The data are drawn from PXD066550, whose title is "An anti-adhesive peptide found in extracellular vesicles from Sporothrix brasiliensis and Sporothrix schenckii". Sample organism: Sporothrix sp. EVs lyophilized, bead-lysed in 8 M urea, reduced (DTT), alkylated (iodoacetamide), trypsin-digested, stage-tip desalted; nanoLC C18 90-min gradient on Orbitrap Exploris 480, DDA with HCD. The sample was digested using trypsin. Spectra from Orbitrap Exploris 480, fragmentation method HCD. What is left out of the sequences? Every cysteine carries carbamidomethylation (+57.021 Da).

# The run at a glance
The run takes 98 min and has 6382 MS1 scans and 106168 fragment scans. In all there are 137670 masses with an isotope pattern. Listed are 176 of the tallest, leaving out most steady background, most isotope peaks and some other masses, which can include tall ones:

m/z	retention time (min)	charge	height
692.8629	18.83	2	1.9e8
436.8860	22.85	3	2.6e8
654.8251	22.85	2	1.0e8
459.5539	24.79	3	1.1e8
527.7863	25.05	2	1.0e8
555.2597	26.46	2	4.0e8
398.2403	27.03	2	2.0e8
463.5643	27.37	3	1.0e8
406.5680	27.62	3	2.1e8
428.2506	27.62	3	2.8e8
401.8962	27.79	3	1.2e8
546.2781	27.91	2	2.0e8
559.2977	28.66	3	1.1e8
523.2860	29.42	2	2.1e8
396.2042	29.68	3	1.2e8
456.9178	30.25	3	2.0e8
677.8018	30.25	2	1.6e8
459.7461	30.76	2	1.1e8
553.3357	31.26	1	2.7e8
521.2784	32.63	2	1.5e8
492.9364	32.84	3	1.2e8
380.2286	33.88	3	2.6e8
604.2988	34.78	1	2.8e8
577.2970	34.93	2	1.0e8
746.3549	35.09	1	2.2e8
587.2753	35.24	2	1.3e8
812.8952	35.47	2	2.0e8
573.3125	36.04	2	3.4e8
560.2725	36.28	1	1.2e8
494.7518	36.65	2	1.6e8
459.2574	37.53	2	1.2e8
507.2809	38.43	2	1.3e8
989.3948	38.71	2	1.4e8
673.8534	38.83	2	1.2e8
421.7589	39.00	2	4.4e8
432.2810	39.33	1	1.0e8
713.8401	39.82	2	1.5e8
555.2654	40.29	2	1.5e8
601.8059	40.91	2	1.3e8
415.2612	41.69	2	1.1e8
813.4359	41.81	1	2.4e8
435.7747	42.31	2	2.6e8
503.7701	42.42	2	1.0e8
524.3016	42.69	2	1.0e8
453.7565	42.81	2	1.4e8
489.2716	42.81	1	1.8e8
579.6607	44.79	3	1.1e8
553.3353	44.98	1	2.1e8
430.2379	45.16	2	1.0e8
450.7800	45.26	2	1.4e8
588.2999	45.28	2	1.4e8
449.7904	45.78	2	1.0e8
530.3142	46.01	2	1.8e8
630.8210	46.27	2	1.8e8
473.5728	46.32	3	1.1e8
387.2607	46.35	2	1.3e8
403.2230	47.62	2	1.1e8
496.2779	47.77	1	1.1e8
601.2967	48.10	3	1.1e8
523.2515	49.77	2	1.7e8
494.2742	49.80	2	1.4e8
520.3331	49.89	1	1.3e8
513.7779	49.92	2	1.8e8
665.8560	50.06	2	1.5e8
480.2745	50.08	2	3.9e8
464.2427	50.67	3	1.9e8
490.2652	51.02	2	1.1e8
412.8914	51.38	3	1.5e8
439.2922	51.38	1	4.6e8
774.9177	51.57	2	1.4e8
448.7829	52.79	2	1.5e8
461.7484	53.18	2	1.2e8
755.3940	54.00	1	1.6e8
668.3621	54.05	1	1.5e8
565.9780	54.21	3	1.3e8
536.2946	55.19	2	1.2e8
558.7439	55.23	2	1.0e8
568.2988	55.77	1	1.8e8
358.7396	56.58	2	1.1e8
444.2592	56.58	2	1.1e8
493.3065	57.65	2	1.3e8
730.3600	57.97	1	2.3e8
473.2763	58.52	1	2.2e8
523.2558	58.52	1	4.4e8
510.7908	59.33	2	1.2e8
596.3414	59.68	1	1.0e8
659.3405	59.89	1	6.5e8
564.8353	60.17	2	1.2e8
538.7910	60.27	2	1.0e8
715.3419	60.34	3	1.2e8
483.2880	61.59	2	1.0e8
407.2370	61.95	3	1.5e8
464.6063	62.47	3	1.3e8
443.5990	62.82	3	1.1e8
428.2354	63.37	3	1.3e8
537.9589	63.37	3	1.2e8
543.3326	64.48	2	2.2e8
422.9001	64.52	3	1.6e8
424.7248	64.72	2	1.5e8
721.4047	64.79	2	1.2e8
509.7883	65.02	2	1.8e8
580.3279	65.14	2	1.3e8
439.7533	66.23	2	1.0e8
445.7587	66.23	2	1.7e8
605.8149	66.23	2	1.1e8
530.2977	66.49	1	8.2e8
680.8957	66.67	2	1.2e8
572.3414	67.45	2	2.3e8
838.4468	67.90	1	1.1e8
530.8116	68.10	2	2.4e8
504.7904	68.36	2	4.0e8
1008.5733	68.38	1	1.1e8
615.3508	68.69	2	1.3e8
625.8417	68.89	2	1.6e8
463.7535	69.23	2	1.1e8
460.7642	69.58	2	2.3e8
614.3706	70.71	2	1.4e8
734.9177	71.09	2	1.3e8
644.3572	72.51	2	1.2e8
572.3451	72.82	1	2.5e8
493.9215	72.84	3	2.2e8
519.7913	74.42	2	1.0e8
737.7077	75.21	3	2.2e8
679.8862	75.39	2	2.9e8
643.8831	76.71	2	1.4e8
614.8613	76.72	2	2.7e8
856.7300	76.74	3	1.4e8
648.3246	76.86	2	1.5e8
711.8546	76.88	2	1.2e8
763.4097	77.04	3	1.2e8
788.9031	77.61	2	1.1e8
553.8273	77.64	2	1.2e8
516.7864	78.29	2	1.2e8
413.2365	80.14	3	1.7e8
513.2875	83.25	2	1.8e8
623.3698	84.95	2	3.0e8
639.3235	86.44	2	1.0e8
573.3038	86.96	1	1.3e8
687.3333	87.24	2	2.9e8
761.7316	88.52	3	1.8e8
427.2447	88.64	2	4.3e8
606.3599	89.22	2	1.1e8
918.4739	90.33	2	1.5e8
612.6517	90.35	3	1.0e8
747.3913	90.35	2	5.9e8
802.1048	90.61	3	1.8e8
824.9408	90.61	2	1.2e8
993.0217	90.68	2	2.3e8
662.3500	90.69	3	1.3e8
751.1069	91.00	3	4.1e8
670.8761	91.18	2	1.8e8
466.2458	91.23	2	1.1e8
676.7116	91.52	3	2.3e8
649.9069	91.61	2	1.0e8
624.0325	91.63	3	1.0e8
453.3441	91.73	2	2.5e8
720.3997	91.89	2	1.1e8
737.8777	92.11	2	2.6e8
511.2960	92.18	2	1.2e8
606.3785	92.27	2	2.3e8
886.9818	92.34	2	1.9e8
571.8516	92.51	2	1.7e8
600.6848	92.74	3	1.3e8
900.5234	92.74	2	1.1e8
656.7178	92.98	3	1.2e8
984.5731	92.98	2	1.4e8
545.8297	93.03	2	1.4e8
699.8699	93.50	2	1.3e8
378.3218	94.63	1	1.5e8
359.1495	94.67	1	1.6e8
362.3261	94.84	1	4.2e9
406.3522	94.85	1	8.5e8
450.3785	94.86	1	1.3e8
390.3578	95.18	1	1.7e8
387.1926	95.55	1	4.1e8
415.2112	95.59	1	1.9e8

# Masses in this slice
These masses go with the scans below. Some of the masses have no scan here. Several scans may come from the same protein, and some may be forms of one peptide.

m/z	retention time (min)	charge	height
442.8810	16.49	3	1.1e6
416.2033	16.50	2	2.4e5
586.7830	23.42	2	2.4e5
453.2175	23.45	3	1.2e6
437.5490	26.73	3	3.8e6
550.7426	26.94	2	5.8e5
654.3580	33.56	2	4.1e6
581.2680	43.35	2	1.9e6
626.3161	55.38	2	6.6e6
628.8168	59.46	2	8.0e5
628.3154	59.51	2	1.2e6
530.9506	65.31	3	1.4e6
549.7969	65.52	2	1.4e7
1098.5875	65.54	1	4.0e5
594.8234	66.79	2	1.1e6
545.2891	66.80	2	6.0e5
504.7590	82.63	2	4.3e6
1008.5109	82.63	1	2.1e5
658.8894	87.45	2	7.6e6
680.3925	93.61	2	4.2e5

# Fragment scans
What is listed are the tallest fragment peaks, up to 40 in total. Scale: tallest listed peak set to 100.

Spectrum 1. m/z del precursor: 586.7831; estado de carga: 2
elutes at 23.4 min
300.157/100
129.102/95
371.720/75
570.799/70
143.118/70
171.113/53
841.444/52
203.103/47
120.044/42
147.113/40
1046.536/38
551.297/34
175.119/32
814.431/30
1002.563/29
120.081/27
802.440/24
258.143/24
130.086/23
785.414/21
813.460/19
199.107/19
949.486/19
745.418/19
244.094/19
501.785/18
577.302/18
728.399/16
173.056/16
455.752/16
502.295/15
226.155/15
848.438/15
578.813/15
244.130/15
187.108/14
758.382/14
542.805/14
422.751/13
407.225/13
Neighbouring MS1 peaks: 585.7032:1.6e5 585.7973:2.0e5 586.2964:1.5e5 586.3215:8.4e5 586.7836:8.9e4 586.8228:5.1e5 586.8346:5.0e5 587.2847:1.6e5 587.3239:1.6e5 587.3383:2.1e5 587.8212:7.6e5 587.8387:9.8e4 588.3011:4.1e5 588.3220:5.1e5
Assignment: PTCLMGHTQK
Match probability: 60%
Next best: other, probability 40%
From: Vacuolar protein sorting/targeting protein 10 (VPS10, A0ABP0C6M1, Sporothrix eucalyptigena), if the peptide is right
Peaks accounted for:
- 147.113: y1+
- 814.431: y7+
- 199.107: b2+
- 129.102: y1-H2O+
- 130.086: y1-NH3+
- 258.143: y2-NH3+
- 171.113: a2+

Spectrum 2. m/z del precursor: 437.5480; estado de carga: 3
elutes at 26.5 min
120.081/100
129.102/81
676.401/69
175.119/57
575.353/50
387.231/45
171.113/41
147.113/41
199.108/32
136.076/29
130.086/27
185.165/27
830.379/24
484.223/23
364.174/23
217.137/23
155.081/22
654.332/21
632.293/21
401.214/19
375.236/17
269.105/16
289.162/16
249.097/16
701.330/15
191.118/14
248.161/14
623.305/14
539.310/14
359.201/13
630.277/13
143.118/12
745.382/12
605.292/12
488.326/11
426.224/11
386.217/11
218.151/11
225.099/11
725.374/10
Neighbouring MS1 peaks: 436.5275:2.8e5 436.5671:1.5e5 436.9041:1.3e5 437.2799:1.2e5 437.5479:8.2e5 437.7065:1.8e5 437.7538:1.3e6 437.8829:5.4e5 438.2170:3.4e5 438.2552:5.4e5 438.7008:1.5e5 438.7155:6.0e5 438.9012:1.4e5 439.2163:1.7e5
Assignment: LVMHEYHPER
Match probability: 99%
From: Vacuolar protein sorting/targeting protein 10 (VPS10, A0ABP0C6M1, Sporothrix eucalyptigena)
Peaks accounted for:
- 175.119: y1+
- 401.214: y3+
- 701.330: y5+
- 830.379: y6+
- 484.223: y7++
- 185.165: a2+
- 136.076: imm Y

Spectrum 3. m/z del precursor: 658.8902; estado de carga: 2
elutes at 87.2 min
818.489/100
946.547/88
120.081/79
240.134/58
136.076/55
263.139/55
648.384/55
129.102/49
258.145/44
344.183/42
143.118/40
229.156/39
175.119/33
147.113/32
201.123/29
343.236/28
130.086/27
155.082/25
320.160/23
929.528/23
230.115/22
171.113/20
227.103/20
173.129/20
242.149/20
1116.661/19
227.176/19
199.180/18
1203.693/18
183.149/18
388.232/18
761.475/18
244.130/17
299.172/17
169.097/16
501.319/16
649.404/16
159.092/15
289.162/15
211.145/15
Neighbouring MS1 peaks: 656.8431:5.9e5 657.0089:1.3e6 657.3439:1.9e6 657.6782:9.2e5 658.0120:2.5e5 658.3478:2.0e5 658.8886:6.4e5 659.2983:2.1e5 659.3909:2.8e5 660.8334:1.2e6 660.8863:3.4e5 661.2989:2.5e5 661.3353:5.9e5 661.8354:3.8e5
Assignment: ISGIQGIFLVNR
Match probability: 99%
From: Vacuolar protein sorting/targeting protein 10 (VPS10, A0ABP0C6M1, Sporothrix eucalyptigena)
Peaks accounted for:
- 175.119: y1+
- 289.162: y2+
- 388.232: y3+
- 501.319: y4+
- 648.384: y5+
- 761.475: y6+
- 818.489: y7+
- 946.547: y8+
- 1116.661: y10+
- 1203.693: y11+
- 201.123: b2+
- 258.145: b3+
- 240.134: b3-H2O+
- 173.129: a2+
- 143.118: int GI-CO
- 171.113: int GI
- 242.149: int IQ
- 299.172: int GIQ
- 120.081: imm F

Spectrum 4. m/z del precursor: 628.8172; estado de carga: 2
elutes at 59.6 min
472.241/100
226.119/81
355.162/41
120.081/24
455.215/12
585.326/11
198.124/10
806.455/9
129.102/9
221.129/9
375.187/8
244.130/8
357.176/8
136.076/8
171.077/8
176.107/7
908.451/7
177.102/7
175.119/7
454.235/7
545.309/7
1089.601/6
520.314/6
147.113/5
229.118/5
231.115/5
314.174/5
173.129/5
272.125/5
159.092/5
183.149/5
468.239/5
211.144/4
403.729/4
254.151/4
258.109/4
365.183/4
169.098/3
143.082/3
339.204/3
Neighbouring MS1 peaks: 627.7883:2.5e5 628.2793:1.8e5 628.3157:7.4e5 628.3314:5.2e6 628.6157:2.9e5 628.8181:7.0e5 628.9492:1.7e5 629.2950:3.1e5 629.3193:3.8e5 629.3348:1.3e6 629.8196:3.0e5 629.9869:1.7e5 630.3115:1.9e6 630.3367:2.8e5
Assignment: FTVDSDAPYIK at M+1
Match probability: 60%
Next best: other, probability 40%
From: Vacuolar protein sorting/targeting protein 10 (VPS10, A0ABP0C6M1, Sporothrix eucalyptigena), if the peptide is right
Peaks accounted for:
- 147.113: y1+
- 520.314: y4+
- 908.451: y8+
- 129.102: y1-H2O+
- 231.115: b2-H2O+
- 221.129: a2+
- 120.081: imm F
- 136.076: imm Y

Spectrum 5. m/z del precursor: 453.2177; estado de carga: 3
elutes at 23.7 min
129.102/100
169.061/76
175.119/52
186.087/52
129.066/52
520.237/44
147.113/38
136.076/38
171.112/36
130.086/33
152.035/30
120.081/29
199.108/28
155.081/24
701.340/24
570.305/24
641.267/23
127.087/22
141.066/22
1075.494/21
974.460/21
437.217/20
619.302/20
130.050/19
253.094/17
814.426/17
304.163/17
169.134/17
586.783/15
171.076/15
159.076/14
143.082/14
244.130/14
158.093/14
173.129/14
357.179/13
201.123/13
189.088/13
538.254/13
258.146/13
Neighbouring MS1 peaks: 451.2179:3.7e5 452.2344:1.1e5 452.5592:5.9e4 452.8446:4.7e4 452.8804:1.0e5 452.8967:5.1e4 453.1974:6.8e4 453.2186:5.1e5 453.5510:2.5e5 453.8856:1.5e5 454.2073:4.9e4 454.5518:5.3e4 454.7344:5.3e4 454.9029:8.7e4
Assignment: GQPTCLMGHTQK
Match probability: 99%
From: a variant or close relative of Vacuolar protein sorting/targeting protein 10 (VPS10, A0ABP0C6M1, Sporothrix eucalyptigena)
Peaks accounted for:
- 147.113: y1+
- 570.305: y5+
- 701.340: y6+
- 814.426: y7+
- 974.460: y8+
- 1075.494: y9+
- 538.254: y9++
- 586.783: y10++
- 186.087: b2+
- 129.102: y1-H2O+
- 130.086: y1-NH3+
- 258.146: y2-NH3+
- 169.061: b2-NH3+
- 158.093: a2+

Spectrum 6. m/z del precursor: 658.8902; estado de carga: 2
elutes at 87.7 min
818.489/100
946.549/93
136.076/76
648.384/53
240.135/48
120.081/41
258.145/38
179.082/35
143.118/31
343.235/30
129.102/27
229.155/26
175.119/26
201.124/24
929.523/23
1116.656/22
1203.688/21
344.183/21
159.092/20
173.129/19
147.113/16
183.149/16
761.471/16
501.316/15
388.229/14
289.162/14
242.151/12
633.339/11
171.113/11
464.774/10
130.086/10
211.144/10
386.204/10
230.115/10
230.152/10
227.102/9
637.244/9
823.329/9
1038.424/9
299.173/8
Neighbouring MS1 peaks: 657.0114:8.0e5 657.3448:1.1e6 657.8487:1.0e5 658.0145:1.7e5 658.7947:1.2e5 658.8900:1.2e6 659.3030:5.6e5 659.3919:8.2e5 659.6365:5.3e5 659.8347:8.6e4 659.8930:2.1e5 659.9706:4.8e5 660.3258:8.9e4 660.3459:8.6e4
Same precursor as scan 3. Shared peaks include scan 3's y3+, y4+, y5+, y6+, y7+, y8+, y10+ and y11+.
Assignment: ISGIQGIFLVNR
Match probability: 99%
From: Vacuolar protein sorting/targeting protein 10 (VPS10, A0ABP0C6M1, Sporothrix eucalyptigena)
Peaks accounted for:
- 175.119: y1+
- 289.162: y2+
- 388.229: y3+
- 501.316: y4+
- 648.384: y5+
- 761.471: y6+
- 818.489: y7+
- 946.549: y8+
- 1116.656: y10+
- 1203.688: y11+
- 201.124: b2+
- 258.145: b3+
- 929.523: y8-NH3+
- 240.135: b3-H2O+
- 173.129: a2+
- 230.152: a3+
- 143.118: int GI-CO
- 171.113: int GI
- 242.151: int IQ
- 299.173: int GIQ
- 386.204: int SGIQ
- 120.081: imm F

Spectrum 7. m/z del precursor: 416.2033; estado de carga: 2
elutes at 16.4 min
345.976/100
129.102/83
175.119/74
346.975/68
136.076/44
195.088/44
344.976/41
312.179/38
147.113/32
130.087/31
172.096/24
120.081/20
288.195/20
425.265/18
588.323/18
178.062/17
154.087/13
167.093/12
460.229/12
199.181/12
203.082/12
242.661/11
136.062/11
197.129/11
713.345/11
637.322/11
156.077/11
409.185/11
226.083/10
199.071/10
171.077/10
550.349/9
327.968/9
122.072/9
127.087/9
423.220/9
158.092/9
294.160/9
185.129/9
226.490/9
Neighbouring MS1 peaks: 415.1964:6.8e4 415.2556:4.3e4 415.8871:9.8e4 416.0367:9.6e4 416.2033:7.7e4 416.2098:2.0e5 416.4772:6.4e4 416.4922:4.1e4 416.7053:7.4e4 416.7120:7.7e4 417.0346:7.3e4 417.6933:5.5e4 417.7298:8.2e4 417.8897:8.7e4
Assignment: GHVDFEK
Match probability: 90%
From: Vacuolar protein sorting/targeting protein 10 (VPS10, A0ABP0C6M1, Sporothrix eucalyptigena)
Peaks accounted for:
- 147.113: y1+
- 423.220: y3+
- 637.322: y5+
- 195.088: b2+
- 294.160: b3+
- 409.185: b4+
- 129.102: y1-H2O+
- 130.087: y1-NH3+
- 167.093: a2+
- 120.081: imm F

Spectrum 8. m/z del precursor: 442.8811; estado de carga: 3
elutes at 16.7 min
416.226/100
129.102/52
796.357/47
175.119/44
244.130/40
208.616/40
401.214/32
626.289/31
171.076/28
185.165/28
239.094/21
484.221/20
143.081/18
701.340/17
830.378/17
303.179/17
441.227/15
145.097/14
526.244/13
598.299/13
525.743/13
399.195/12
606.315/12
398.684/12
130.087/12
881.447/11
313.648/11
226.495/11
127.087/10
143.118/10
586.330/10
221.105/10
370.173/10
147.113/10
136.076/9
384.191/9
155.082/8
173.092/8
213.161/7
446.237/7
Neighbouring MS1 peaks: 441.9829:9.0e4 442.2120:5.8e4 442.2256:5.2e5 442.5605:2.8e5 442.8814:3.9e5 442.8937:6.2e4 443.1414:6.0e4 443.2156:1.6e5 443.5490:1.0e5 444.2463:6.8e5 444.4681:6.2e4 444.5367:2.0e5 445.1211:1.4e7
Compared with scan 2, the neutral mass is about 16.00 Da heavier. Recurring here: that scan's y1+, y3+, y5+, y6+ and y7++.
Assignment: LVM(+15.99)HEYHPER
Match probability: 99%
From: Vacuolar protein sorting/targeting protein 10 (VPS10, A0ABP0C6M1, Sporothrix eucalyptigena)
Peaks accounted for:
- 175.119: y1+
- 401.214: y3+
- 701.340: y5+
- 830.378: y6+
- 484.221: y7++
- 213.161: b2+
- 626.289: b5+
- 313.648: b5++
- 384.191: y3-NH3+
- 185.165: a2+
- 598.299: a5+
- 136.076: imm Y

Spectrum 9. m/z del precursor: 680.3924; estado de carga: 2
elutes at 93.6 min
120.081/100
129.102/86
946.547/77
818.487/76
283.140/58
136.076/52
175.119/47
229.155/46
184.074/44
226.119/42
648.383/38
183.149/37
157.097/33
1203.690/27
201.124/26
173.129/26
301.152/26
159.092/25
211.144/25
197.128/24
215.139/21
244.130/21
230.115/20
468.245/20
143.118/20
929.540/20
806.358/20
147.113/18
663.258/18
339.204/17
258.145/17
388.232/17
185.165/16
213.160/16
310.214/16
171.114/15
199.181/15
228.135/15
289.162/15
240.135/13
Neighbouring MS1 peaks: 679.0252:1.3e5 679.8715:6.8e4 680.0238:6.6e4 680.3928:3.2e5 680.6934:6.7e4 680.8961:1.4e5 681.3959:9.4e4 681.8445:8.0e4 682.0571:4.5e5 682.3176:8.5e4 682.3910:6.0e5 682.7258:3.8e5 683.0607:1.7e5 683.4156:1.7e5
Compared with scan 3, this peptide measures about 43.00 Da heavier. Recurring here: that scan's y1+, y2+, y3+, y5+, y7+, y8+ and y11+. Moved by the same mass: scan 3's b2+ to 244.130, b3+ to 301.152.
Assignment: (+43.01)-ISGIQGIFLVNR
Match probability: 90%
From: Vacuolar protein sorting/targeting protein 10 (VPS10, A0ABP0C6M1, Sporothrix eucalyptigena)
Peaks accounted for:
- 175.119: y1+
- 289.162: y2+
- 388.232: y3+
- 648.383: y5+
- 818.487: y7+
- 946.547: y8+
- 1203.690: y11+
- 157.097: b1+
- 244.130: b2+
- 301.152: b3+
- 226.119: b2-H2O+
- 283.140: b3-H2O+
- 129.102: a1+
- 143.118: int GI-CO
- 171.114: int GI
- 185.165: int LV-CO
- 213.160: int LV
- 240.135: int SGI-H2O
- 258.145: int SGI
- 120.081: imm F

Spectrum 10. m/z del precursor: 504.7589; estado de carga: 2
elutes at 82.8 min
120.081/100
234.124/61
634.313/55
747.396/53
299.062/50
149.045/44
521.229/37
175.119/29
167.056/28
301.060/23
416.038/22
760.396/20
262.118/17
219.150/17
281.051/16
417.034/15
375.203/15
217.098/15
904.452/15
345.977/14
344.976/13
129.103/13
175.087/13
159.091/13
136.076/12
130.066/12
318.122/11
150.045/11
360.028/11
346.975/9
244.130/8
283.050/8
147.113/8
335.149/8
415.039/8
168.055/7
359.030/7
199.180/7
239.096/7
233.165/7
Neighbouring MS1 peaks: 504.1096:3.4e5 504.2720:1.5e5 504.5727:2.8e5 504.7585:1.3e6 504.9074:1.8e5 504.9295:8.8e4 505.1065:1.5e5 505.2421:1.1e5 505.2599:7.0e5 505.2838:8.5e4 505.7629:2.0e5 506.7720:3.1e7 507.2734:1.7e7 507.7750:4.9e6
Assignment: NFLLWCR
Match probability: 99%
From: Vacuolar protein sorting/targeting protein 10 (VPS10, A0ABP0C6M1, Sporothrix eucalyptigena)
Peaks accounted for:
- 175.119: y1+
- 335.149: y2+
- 521.229: y3+
- 634.313: y4+
- 747.396: y5+
- 262.118: b2+
- 375.203: b3+
- 318.122: y2-NH3+
- 234.124: a2+
- 120.081: imm F
- 159.091: imm W

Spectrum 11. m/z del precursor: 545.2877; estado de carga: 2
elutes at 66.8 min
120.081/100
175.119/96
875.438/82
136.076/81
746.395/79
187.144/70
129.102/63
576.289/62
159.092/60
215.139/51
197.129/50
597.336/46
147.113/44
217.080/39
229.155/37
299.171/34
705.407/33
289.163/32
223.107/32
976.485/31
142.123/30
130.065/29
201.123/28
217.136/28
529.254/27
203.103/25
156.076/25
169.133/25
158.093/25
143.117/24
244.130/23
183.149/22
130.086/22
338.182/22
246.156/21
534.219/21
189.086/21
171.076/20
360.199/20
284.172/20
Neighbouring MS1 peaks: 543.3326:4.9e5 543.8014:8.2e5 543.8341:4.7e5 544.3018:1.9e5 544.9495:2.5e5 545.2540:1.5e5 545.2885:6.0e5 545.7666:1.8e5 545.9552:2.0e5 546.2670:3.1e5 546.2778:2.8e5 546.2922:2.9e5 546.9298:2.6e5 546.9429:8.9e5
Assignment: LTEGITHYR
Match probability: 99%
From: Vacuolar protein sorting/targeting protein 10 (VPS10, A0ABP0C6M1, Sporothrix eucalyptigena)
Peaks accounted for:
- 175.119: y1+
- 338.182: y2+
- 576.289: y4+
- 746.395: y6+
- 875.438: y7+
- 976.485: y8+
- 215.139: b2+
- 158.093: y1-NH3+
- 197.129: b2-H2O+
- 187.144: a2+
- 136.076: imm Y

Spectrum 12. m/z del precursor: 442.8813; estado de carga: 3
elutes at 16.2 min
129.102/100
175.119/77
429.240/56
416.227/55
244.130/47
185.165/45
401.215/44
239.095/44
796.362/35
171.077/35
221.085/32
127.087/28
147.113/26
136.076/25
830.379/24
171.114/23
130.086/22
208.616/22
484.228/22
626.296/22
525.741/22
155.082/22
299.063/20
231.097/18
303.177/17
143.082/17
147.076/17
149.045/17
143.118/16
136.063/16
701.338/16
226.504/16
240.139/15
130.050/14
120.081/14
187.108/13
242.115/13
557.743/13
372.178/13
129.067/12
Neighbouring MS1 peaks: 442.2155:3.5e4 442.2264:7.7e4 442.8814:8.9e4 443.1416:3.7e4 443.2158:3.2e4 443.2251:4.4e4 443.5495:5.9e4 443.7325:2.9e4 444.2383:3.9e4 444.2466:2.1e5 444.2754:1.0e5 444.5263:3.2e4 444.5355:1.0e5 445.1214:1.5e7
Same precursor as scan 8. Recurring here: scan 8's b5+, y1+, y3+, y5+, y6+ and y7++.
Assignment: LVM(+15.99)HEYHPER
Match probability: 99%
From: Vacuolar protein sorting/targeting protein 10 (VPS10, A0ABP0C6M1, Sporothrix eucalyptigena)
Peaks accounted for:
- 175.119: y1+
- 401.215: y3+
- 701.338: y5+
- 830.379: y6+
- 484.228: y7++
- 557.743: y8++
- 626.296: b5+
- 525.741: y8-CH4SO++
- 185.165: a2+
- 136.076: imm Y

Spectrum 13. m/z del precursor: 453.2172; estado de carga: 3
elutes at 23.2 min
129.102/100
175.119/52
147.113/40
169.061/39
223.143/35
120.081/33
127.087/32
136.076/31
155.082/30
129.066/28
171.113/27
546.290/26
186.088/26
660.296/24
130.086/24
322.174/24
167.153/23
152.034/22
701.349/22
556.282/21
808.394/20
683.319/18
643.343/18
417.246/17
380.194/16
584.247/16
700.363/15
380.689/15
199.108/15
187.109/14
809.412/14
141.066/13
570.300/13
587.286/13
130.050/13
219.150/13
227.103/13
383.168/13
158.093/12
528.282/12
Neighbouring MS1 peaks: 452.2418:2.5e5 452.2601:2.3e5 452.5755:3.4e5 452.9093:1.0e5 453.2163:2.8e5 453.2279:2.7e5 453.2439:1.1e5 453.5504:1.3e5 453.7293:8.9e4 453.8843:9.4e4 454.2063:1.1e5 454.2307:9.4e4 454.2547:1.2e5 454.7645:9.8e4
Same precursor as scan 5. Shared peaks include scan 5's b2+, y1+, y5+ and y6+.
Assignment: GQPTCLMGHTQK
Match probability: 90%
From: a variant or close relative of Vacuolar protein sorting/targeting protein 10 (VPS10, A0ABP0C6M1, Sporothrix eucalyptigena)
Peaks accounted for:
- 147.113: y1+
- 570.300: y5+
- 701.349: y6+
- 186.088: b2+
- 129.102: y1-H2O+
- 130.086: y1-NH3+
- 683.319: y6-H2O+
- 169.061: b2-NH3+
- 158.093: a2+
Probably mixed in: KANQGGVGPEIER, 3+, precursor 452.24. Ions: y1+ 175.119, y3+ 417.246, y4+ 546.290, b6+ 556.282, y5+ 643.343, y6+ 700.363

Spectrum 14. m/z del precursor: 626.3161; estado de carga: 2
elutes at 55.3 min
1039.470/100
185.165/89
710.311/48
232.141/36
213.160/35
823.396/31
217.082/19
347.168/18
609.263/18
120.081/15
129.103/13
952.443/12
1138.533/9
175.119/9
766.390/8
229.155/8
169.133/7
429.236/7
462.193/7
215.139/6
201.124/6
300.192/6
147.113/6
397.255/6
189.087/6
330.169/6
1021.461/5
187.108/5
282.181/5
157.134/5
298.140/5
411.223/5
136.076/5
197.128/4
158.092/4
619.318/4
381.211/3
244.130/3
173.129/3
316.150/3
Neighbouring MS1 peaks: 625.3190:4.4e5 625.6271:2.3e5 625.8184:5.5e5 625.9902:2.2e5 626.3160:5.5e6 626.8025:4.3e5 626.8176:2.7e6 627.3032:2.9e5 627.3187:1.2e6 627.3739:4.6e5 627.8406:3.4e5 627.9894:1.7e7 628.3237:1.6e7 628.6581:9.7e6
Assignment: IVSEITFDDGR
Match probability: 99%
From: Vacuolar protein sorting/targeting protein 10 (VPS10, A0ABP0C6M1, Sporothrix eucalyptigena)
Peaks accounted for:
- 175.119: y1+
- 232.141: y2+
- 347.168: y3+
- 462.193: y4+
- 609.263: y5+
- 710.311: y6+
- 823.396: y7+
- 952.443: y8+
- 1039.470: y9+
- 1138.533: y10+
- 213.160: b2+
- 300.192: b3+
- 429.236: b4+
- 158.092: y1-NH3+
- 1021.461: y9-H2O+
- 282.181: b3-H2O+
- 411.223: b4-H2O+
- 185.165: a2+
- 187.108: int VS
- 189.087: int SE-CO
- 197.128: int IT-H2O
- 215.139: int IT
- 217.082: int SE
- 298.140: int VSE-H2O
- 316.150: int VSE
- 330.169: int SEI
- 120.081: imm F

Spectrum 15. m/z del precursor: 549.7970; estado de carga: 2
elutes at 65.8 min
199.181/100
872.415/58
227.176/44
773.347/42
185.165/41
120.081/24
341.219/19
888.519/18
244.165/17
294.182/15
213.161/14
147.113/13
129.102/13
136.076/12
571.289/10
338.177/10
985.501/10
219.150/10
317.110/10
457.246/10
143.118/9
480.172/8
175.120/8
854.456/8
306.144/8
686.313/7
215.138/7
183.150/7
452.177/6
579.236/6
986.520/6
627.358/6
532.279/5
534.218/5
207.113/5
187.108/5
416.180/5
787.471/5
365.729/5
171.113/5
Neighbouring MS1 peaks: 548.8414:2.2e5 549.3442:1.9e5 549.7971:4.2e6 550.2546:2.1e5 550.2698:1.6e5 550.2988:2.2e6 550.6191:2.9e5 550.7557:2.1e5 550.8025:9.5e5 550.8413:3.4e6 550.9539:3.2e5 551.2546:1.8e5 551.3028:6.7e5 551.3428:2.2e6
Assignment: LLVSDNYFK
Match probability: 99%
From: Vacuolar protein sorting/targeting protein 10 (VPS10, A0ABP0C6M1, Sporothrix eucalyptigena)
Peaks accounted for:
- 147.113: y1+
- 294.182: y2+
- 457.246: y3+
- 571.289: y4+
- 686.313: y5+
- 773.347: y6+
- 872.415: y7+
- 985.501: y8+
- 227.176: b2+
- 129.102: y1-H2O+
- 199.181: a2+
- 185.165: int LV-CO
- 187.108: int VS
- 213.161: int LV
- 317.110: int SDN
- 416.180: int VSDN
- 480.172: int SDNY
- 120.081: imm F
- 136.076: imm Y

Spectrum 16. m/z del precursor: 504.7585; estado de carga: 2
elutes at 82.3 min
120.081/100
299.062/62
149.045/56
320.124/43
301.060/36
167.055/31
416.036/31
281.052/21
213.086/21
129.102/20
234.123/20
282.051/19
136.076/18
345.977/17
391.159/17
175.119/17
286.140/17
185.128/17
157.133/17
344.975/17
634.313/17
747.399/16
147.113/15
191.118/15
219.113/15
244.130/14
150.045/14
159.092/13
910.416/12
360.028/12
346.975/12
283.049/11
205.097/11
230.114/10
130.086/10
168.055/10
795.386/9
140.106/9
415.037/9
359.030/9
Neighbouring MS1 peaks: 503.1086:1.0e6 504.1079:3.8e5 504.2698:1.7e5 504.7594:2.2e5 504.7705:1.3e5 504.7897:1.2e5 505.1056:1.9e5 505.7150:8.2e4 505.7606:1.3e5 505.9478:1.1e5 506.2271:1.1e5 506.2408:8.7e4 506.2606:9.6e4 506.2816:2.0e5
The same precursor as scan 10. Shared peaks include scan 10's y1+, y4+ and y5+.
Assignment: NFLLWCR
Match probability: 95%
From: Vacuolar protein sorting/targeting protein 10 (VPS10, A0ABP0C6M1, Sporothrix eucalyptigena)
Peaks accounted for:
- 175.119: y1+
- 634.313: y4+
- 747.399: y5+
- 234.123: a2+
- 120.081: imm F
- 159.092: imm W

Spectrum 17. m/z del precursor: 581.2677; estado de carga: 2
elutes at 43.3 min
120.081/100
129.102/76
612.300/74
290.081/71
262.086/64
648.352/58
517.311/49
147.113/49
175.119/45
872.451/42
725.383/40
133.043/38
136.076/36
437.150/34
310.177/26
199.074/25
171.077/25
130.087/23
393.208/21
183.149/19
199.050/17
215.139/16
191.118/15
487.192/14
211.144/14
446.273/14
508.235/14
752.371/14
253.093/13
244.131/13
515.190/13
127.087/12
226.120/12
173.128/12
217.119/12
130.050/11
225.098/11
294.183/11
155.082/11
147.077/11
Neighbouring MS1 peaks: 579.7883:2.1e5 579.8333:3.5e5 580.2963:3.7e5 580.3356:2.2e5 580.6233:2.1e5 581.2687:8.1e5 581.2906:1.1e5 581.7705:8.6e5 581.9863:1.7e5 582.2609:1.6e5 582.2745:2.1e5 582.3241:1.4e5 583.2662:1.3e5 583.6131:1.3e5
Assignment: CEFIGSSAYK
Match probability: 99%
From: Vacuolar protein sorting/targeting protein 10 (VPS10, A0ABP0C6M1, Sporothrix eucalyptigena)
Peaks accounted for:
- 147.113: y1+
- 310.177: y2+
- 612.300: y6+
- 725.383: y7+
- 872.451: y8+
- 290.081: b2+
- 437.150: b3+
- 129.102: y1-H2O+
- 130.087: y1-NH3+
- 133.043: a1+
- 262.086: a2+
- 120.081: imm F
- 136.076: imm Y

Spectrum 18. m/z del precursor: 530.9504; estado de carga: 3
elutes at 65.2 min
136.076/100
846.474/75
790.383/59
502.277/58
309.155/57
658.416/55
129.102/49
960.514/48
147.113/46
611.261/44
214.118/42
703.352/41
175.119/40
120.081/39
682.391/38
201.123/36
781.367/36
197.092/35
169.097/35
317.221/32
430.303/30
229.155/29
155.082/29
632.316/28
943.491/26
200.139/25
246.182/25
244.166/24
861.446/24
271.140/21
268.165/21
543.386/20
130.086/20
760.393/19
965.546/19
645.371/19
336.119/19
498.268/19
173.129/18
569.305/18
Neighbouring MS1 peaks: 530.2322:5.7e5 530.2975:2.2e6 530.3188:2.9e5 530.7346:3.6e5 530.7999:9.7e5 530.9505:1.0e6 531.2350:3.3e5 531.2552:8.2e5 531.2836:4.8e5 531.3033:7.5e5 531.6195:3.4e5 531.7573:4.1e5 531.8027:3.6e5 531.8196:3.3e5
Assignment: no peptide assigned

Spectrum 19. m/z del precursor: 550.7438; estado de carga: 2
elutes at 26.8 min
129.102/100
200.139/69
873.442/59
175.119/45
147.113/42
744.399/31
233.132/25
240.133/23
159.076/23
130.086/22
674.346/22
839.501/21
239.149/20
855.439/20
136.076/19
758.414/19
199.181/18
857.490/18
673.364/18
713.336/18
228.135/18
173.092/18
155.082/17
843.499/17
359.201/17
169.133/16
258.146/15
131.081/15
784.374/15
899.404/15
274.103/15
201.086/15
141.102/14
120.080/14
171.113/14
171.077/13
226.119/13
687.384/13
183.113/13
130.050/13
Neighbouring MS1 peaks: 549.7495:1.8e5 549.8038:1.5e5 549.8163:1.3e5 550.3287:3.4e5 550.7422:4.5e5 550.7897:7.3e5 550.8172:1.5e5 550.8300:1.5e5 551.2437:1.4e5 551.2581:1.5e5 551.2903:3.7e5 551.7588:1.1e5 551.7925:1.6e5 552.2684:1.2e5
Assignment: (+43.01)-SADAGAHWDK
Match probability: 35%
Next best: other, probability 65%
From: Vacuolar protein sorting/targeting protein 10 (VPS10, A0ABP0C6M1, Sporothrix eucalyptigena), if the peptide is right
Peaks accounted for:
- 147.113: y1+
- 713.336: y6+
- 784.374: y7+
- 899.404: y8+
- 129.102: y1-H2O+
- 130.086: y1-NH3+

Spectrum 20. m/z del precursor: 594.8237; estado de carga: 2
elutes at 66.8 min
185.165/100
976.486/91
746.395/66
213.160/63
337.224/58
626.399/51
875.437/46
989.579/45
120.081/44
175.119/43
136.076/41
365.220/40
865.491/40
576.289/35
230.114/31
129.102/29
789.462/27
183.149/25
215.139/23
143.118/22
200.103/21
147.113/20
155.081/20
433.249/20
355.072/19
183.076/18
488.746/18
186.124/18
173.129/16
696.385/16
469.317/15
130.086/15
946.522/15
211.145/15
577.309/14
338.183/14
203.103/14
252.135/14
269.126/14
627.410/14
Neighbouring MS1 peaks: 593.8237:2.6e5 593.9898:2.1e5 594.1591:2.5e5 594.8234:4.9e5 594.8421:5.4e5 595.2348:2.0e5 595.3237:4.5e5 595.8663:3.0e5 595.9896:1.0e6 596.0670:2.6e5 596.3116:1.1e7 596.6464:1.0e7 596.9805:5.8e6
Relative to scan 11, the neutral mass is about 99.07 Da heavier. The two peak together, so the shorter may have broken off the longer in the ion source. Recurring here: that scan's y1+, y2+, y4+, y6+, y7+ and y8+.
Assignment: VLTEGITHYR
Match probability: 99%
From: Vacuolar protein sorting/targeting protein 10 (VPS10, A0ABP0C6M1, Sporothrix eucalyptigena)
Peaks accounted for:
- 175.119: y1+
- 338.183: y2+
- 576.289: y4+
- 746.395: y6+
- 875.437: y7+
- 976.486: y8+
- 488.746: y8++
- 213.160: b2+
- 185.165: a2+
- 215.139: int LT
- 136.076: imm Y

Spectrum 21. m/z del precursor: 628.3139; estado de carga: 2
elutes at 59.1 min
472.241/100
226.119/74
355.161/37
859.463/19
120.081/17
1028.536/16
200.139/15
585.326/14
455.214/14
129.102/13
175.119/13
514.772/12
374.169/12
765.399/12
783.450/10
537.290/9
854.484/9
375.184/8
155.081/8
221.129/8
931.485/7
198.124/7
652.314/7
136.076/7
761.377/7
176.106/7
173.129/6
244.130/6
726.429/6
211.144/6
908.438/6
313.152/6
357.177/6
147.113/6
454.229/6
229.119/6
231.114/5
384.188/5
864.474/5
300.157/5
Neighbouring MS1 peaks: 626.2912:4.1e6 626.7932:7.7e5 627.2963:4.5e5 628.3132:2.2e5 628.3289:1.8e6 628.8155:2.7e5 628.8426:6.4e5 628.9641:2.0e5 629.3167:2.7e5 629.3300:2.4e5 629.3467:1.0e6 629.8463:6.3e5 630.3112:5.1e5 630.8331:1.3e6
Assignment: FTVDSDAPYIK
Match probability: 60%
Next best: other, probability 40%
From: Vacuolar protein sorting/targeting protein 10 (VPS10, A0ABP0C6M1, Sporothrix eucalyptigena), if the peptide is right
Peaks accounted for:
- 147.113: y1+
- 908.438: y8+
- 129.102: y1-H2O+
- 231.114: b2-H2O+
- 221.129: a2+
- 120.081: imm F
- 136.076: imm Y

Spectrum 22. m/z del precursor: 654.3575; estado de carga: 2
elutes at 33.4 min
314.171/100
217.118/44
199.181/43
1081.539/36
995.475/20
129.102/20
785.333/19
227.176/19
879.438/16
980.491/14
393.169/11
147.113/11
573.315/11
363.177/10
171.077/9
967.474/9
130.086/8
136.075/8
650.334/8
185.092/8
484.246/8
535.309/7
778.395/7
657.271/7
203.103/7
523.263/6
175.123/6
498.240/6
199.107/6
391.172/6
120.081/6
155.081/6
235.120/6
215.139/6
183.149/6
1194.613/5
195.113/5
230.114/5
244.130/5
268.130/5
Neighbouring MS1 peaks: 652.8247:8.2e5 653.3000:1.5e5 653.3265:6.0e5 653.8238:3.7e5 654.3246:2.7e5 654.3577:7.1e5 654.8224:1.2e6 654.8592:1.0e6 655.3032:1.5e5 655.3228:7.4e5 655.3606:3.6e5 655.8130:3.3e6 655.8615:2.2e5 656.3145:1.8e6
Assignment: ILTTTQDSTSLK
Match probability: 99%
From: Vacuolar protein sorting/targeting protein 10 (VPS10, A0ABP0C6M1, Sporothrix eucalyptigena)
Peaks accounted for:
- 147.113: y1+
- 535.309: y5+
- 650.334: y6+
- 778.395: y7+
- 879.438: y8+
- 980.491: y9+
- 1081.539: y10+
- 1194.613: y11+
- 227.176: b2+
- 129.102: y1-H2O+
- 130.086: y1-NH3+
- 199.181: a2+

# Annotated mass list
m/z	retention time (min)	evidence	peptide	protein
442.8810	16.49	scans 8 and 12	LVM(+15.99)HEYHPER	VPS10
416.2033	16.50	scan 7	GHVDFEK	VPS10
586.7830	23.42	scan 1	PTCLMGHTQK (uncertain)	VPS10, if the peptide is right
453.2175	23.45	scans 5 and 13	GQPTCLMGHTQK	a variant or close relative of VPS10
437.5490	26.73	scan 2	LVMHEYHPER	VPS10
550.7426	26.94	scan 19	(+43.01)-SADAGAHWDK (only a guess)	VPS10, if the peptide is right
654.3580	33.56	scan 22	ILTTTQDSTSLK	VPS10
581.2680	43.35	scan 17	CEFIGSSAYK	VPS10
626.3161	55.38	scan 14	IVSEITFDDGR	VPS10
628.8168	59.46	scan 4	FTVDSDAPYIK at M+1 (uncertain)	VPS10, if the peptide is right
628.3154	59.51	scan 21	FTVDSDAPYIK (uncertain)	VPS10, if the peptide is right
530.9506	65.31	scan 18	not assigned	-
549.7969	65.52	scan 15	LLVSDNYFK	VPS10
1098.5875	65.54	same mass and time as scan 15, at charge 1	LLVSDNYFK	VPS10
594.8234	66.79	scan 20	VLTEGITHYR	VPS10
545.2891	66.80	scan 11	LTEGITHYR	VPS10
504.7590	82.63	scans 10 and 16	NFLLWCR	VPS10
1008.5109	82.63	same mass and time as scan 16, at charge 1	NFLLWCR	VPS10
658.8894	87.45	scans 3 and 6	ISGIQGIFLVNR	VPS10
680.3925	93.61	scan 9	(+43.01)-ISGIQGIFLVNR	VPS10

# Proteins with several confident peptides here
- Scans 2, 3, 5, 6, 7, 8, 9, 10, 11, 12, 13, 14, 15, 16, 17, 20 and 22: 11 peptides of Vacuolar protein sorting/targeting protein 10 (VPS10, A0ABP0C6M1, Sporothrix eucalyptigena) or of its close relatives. Scans 1, 4, 19 and 21 may belong here too.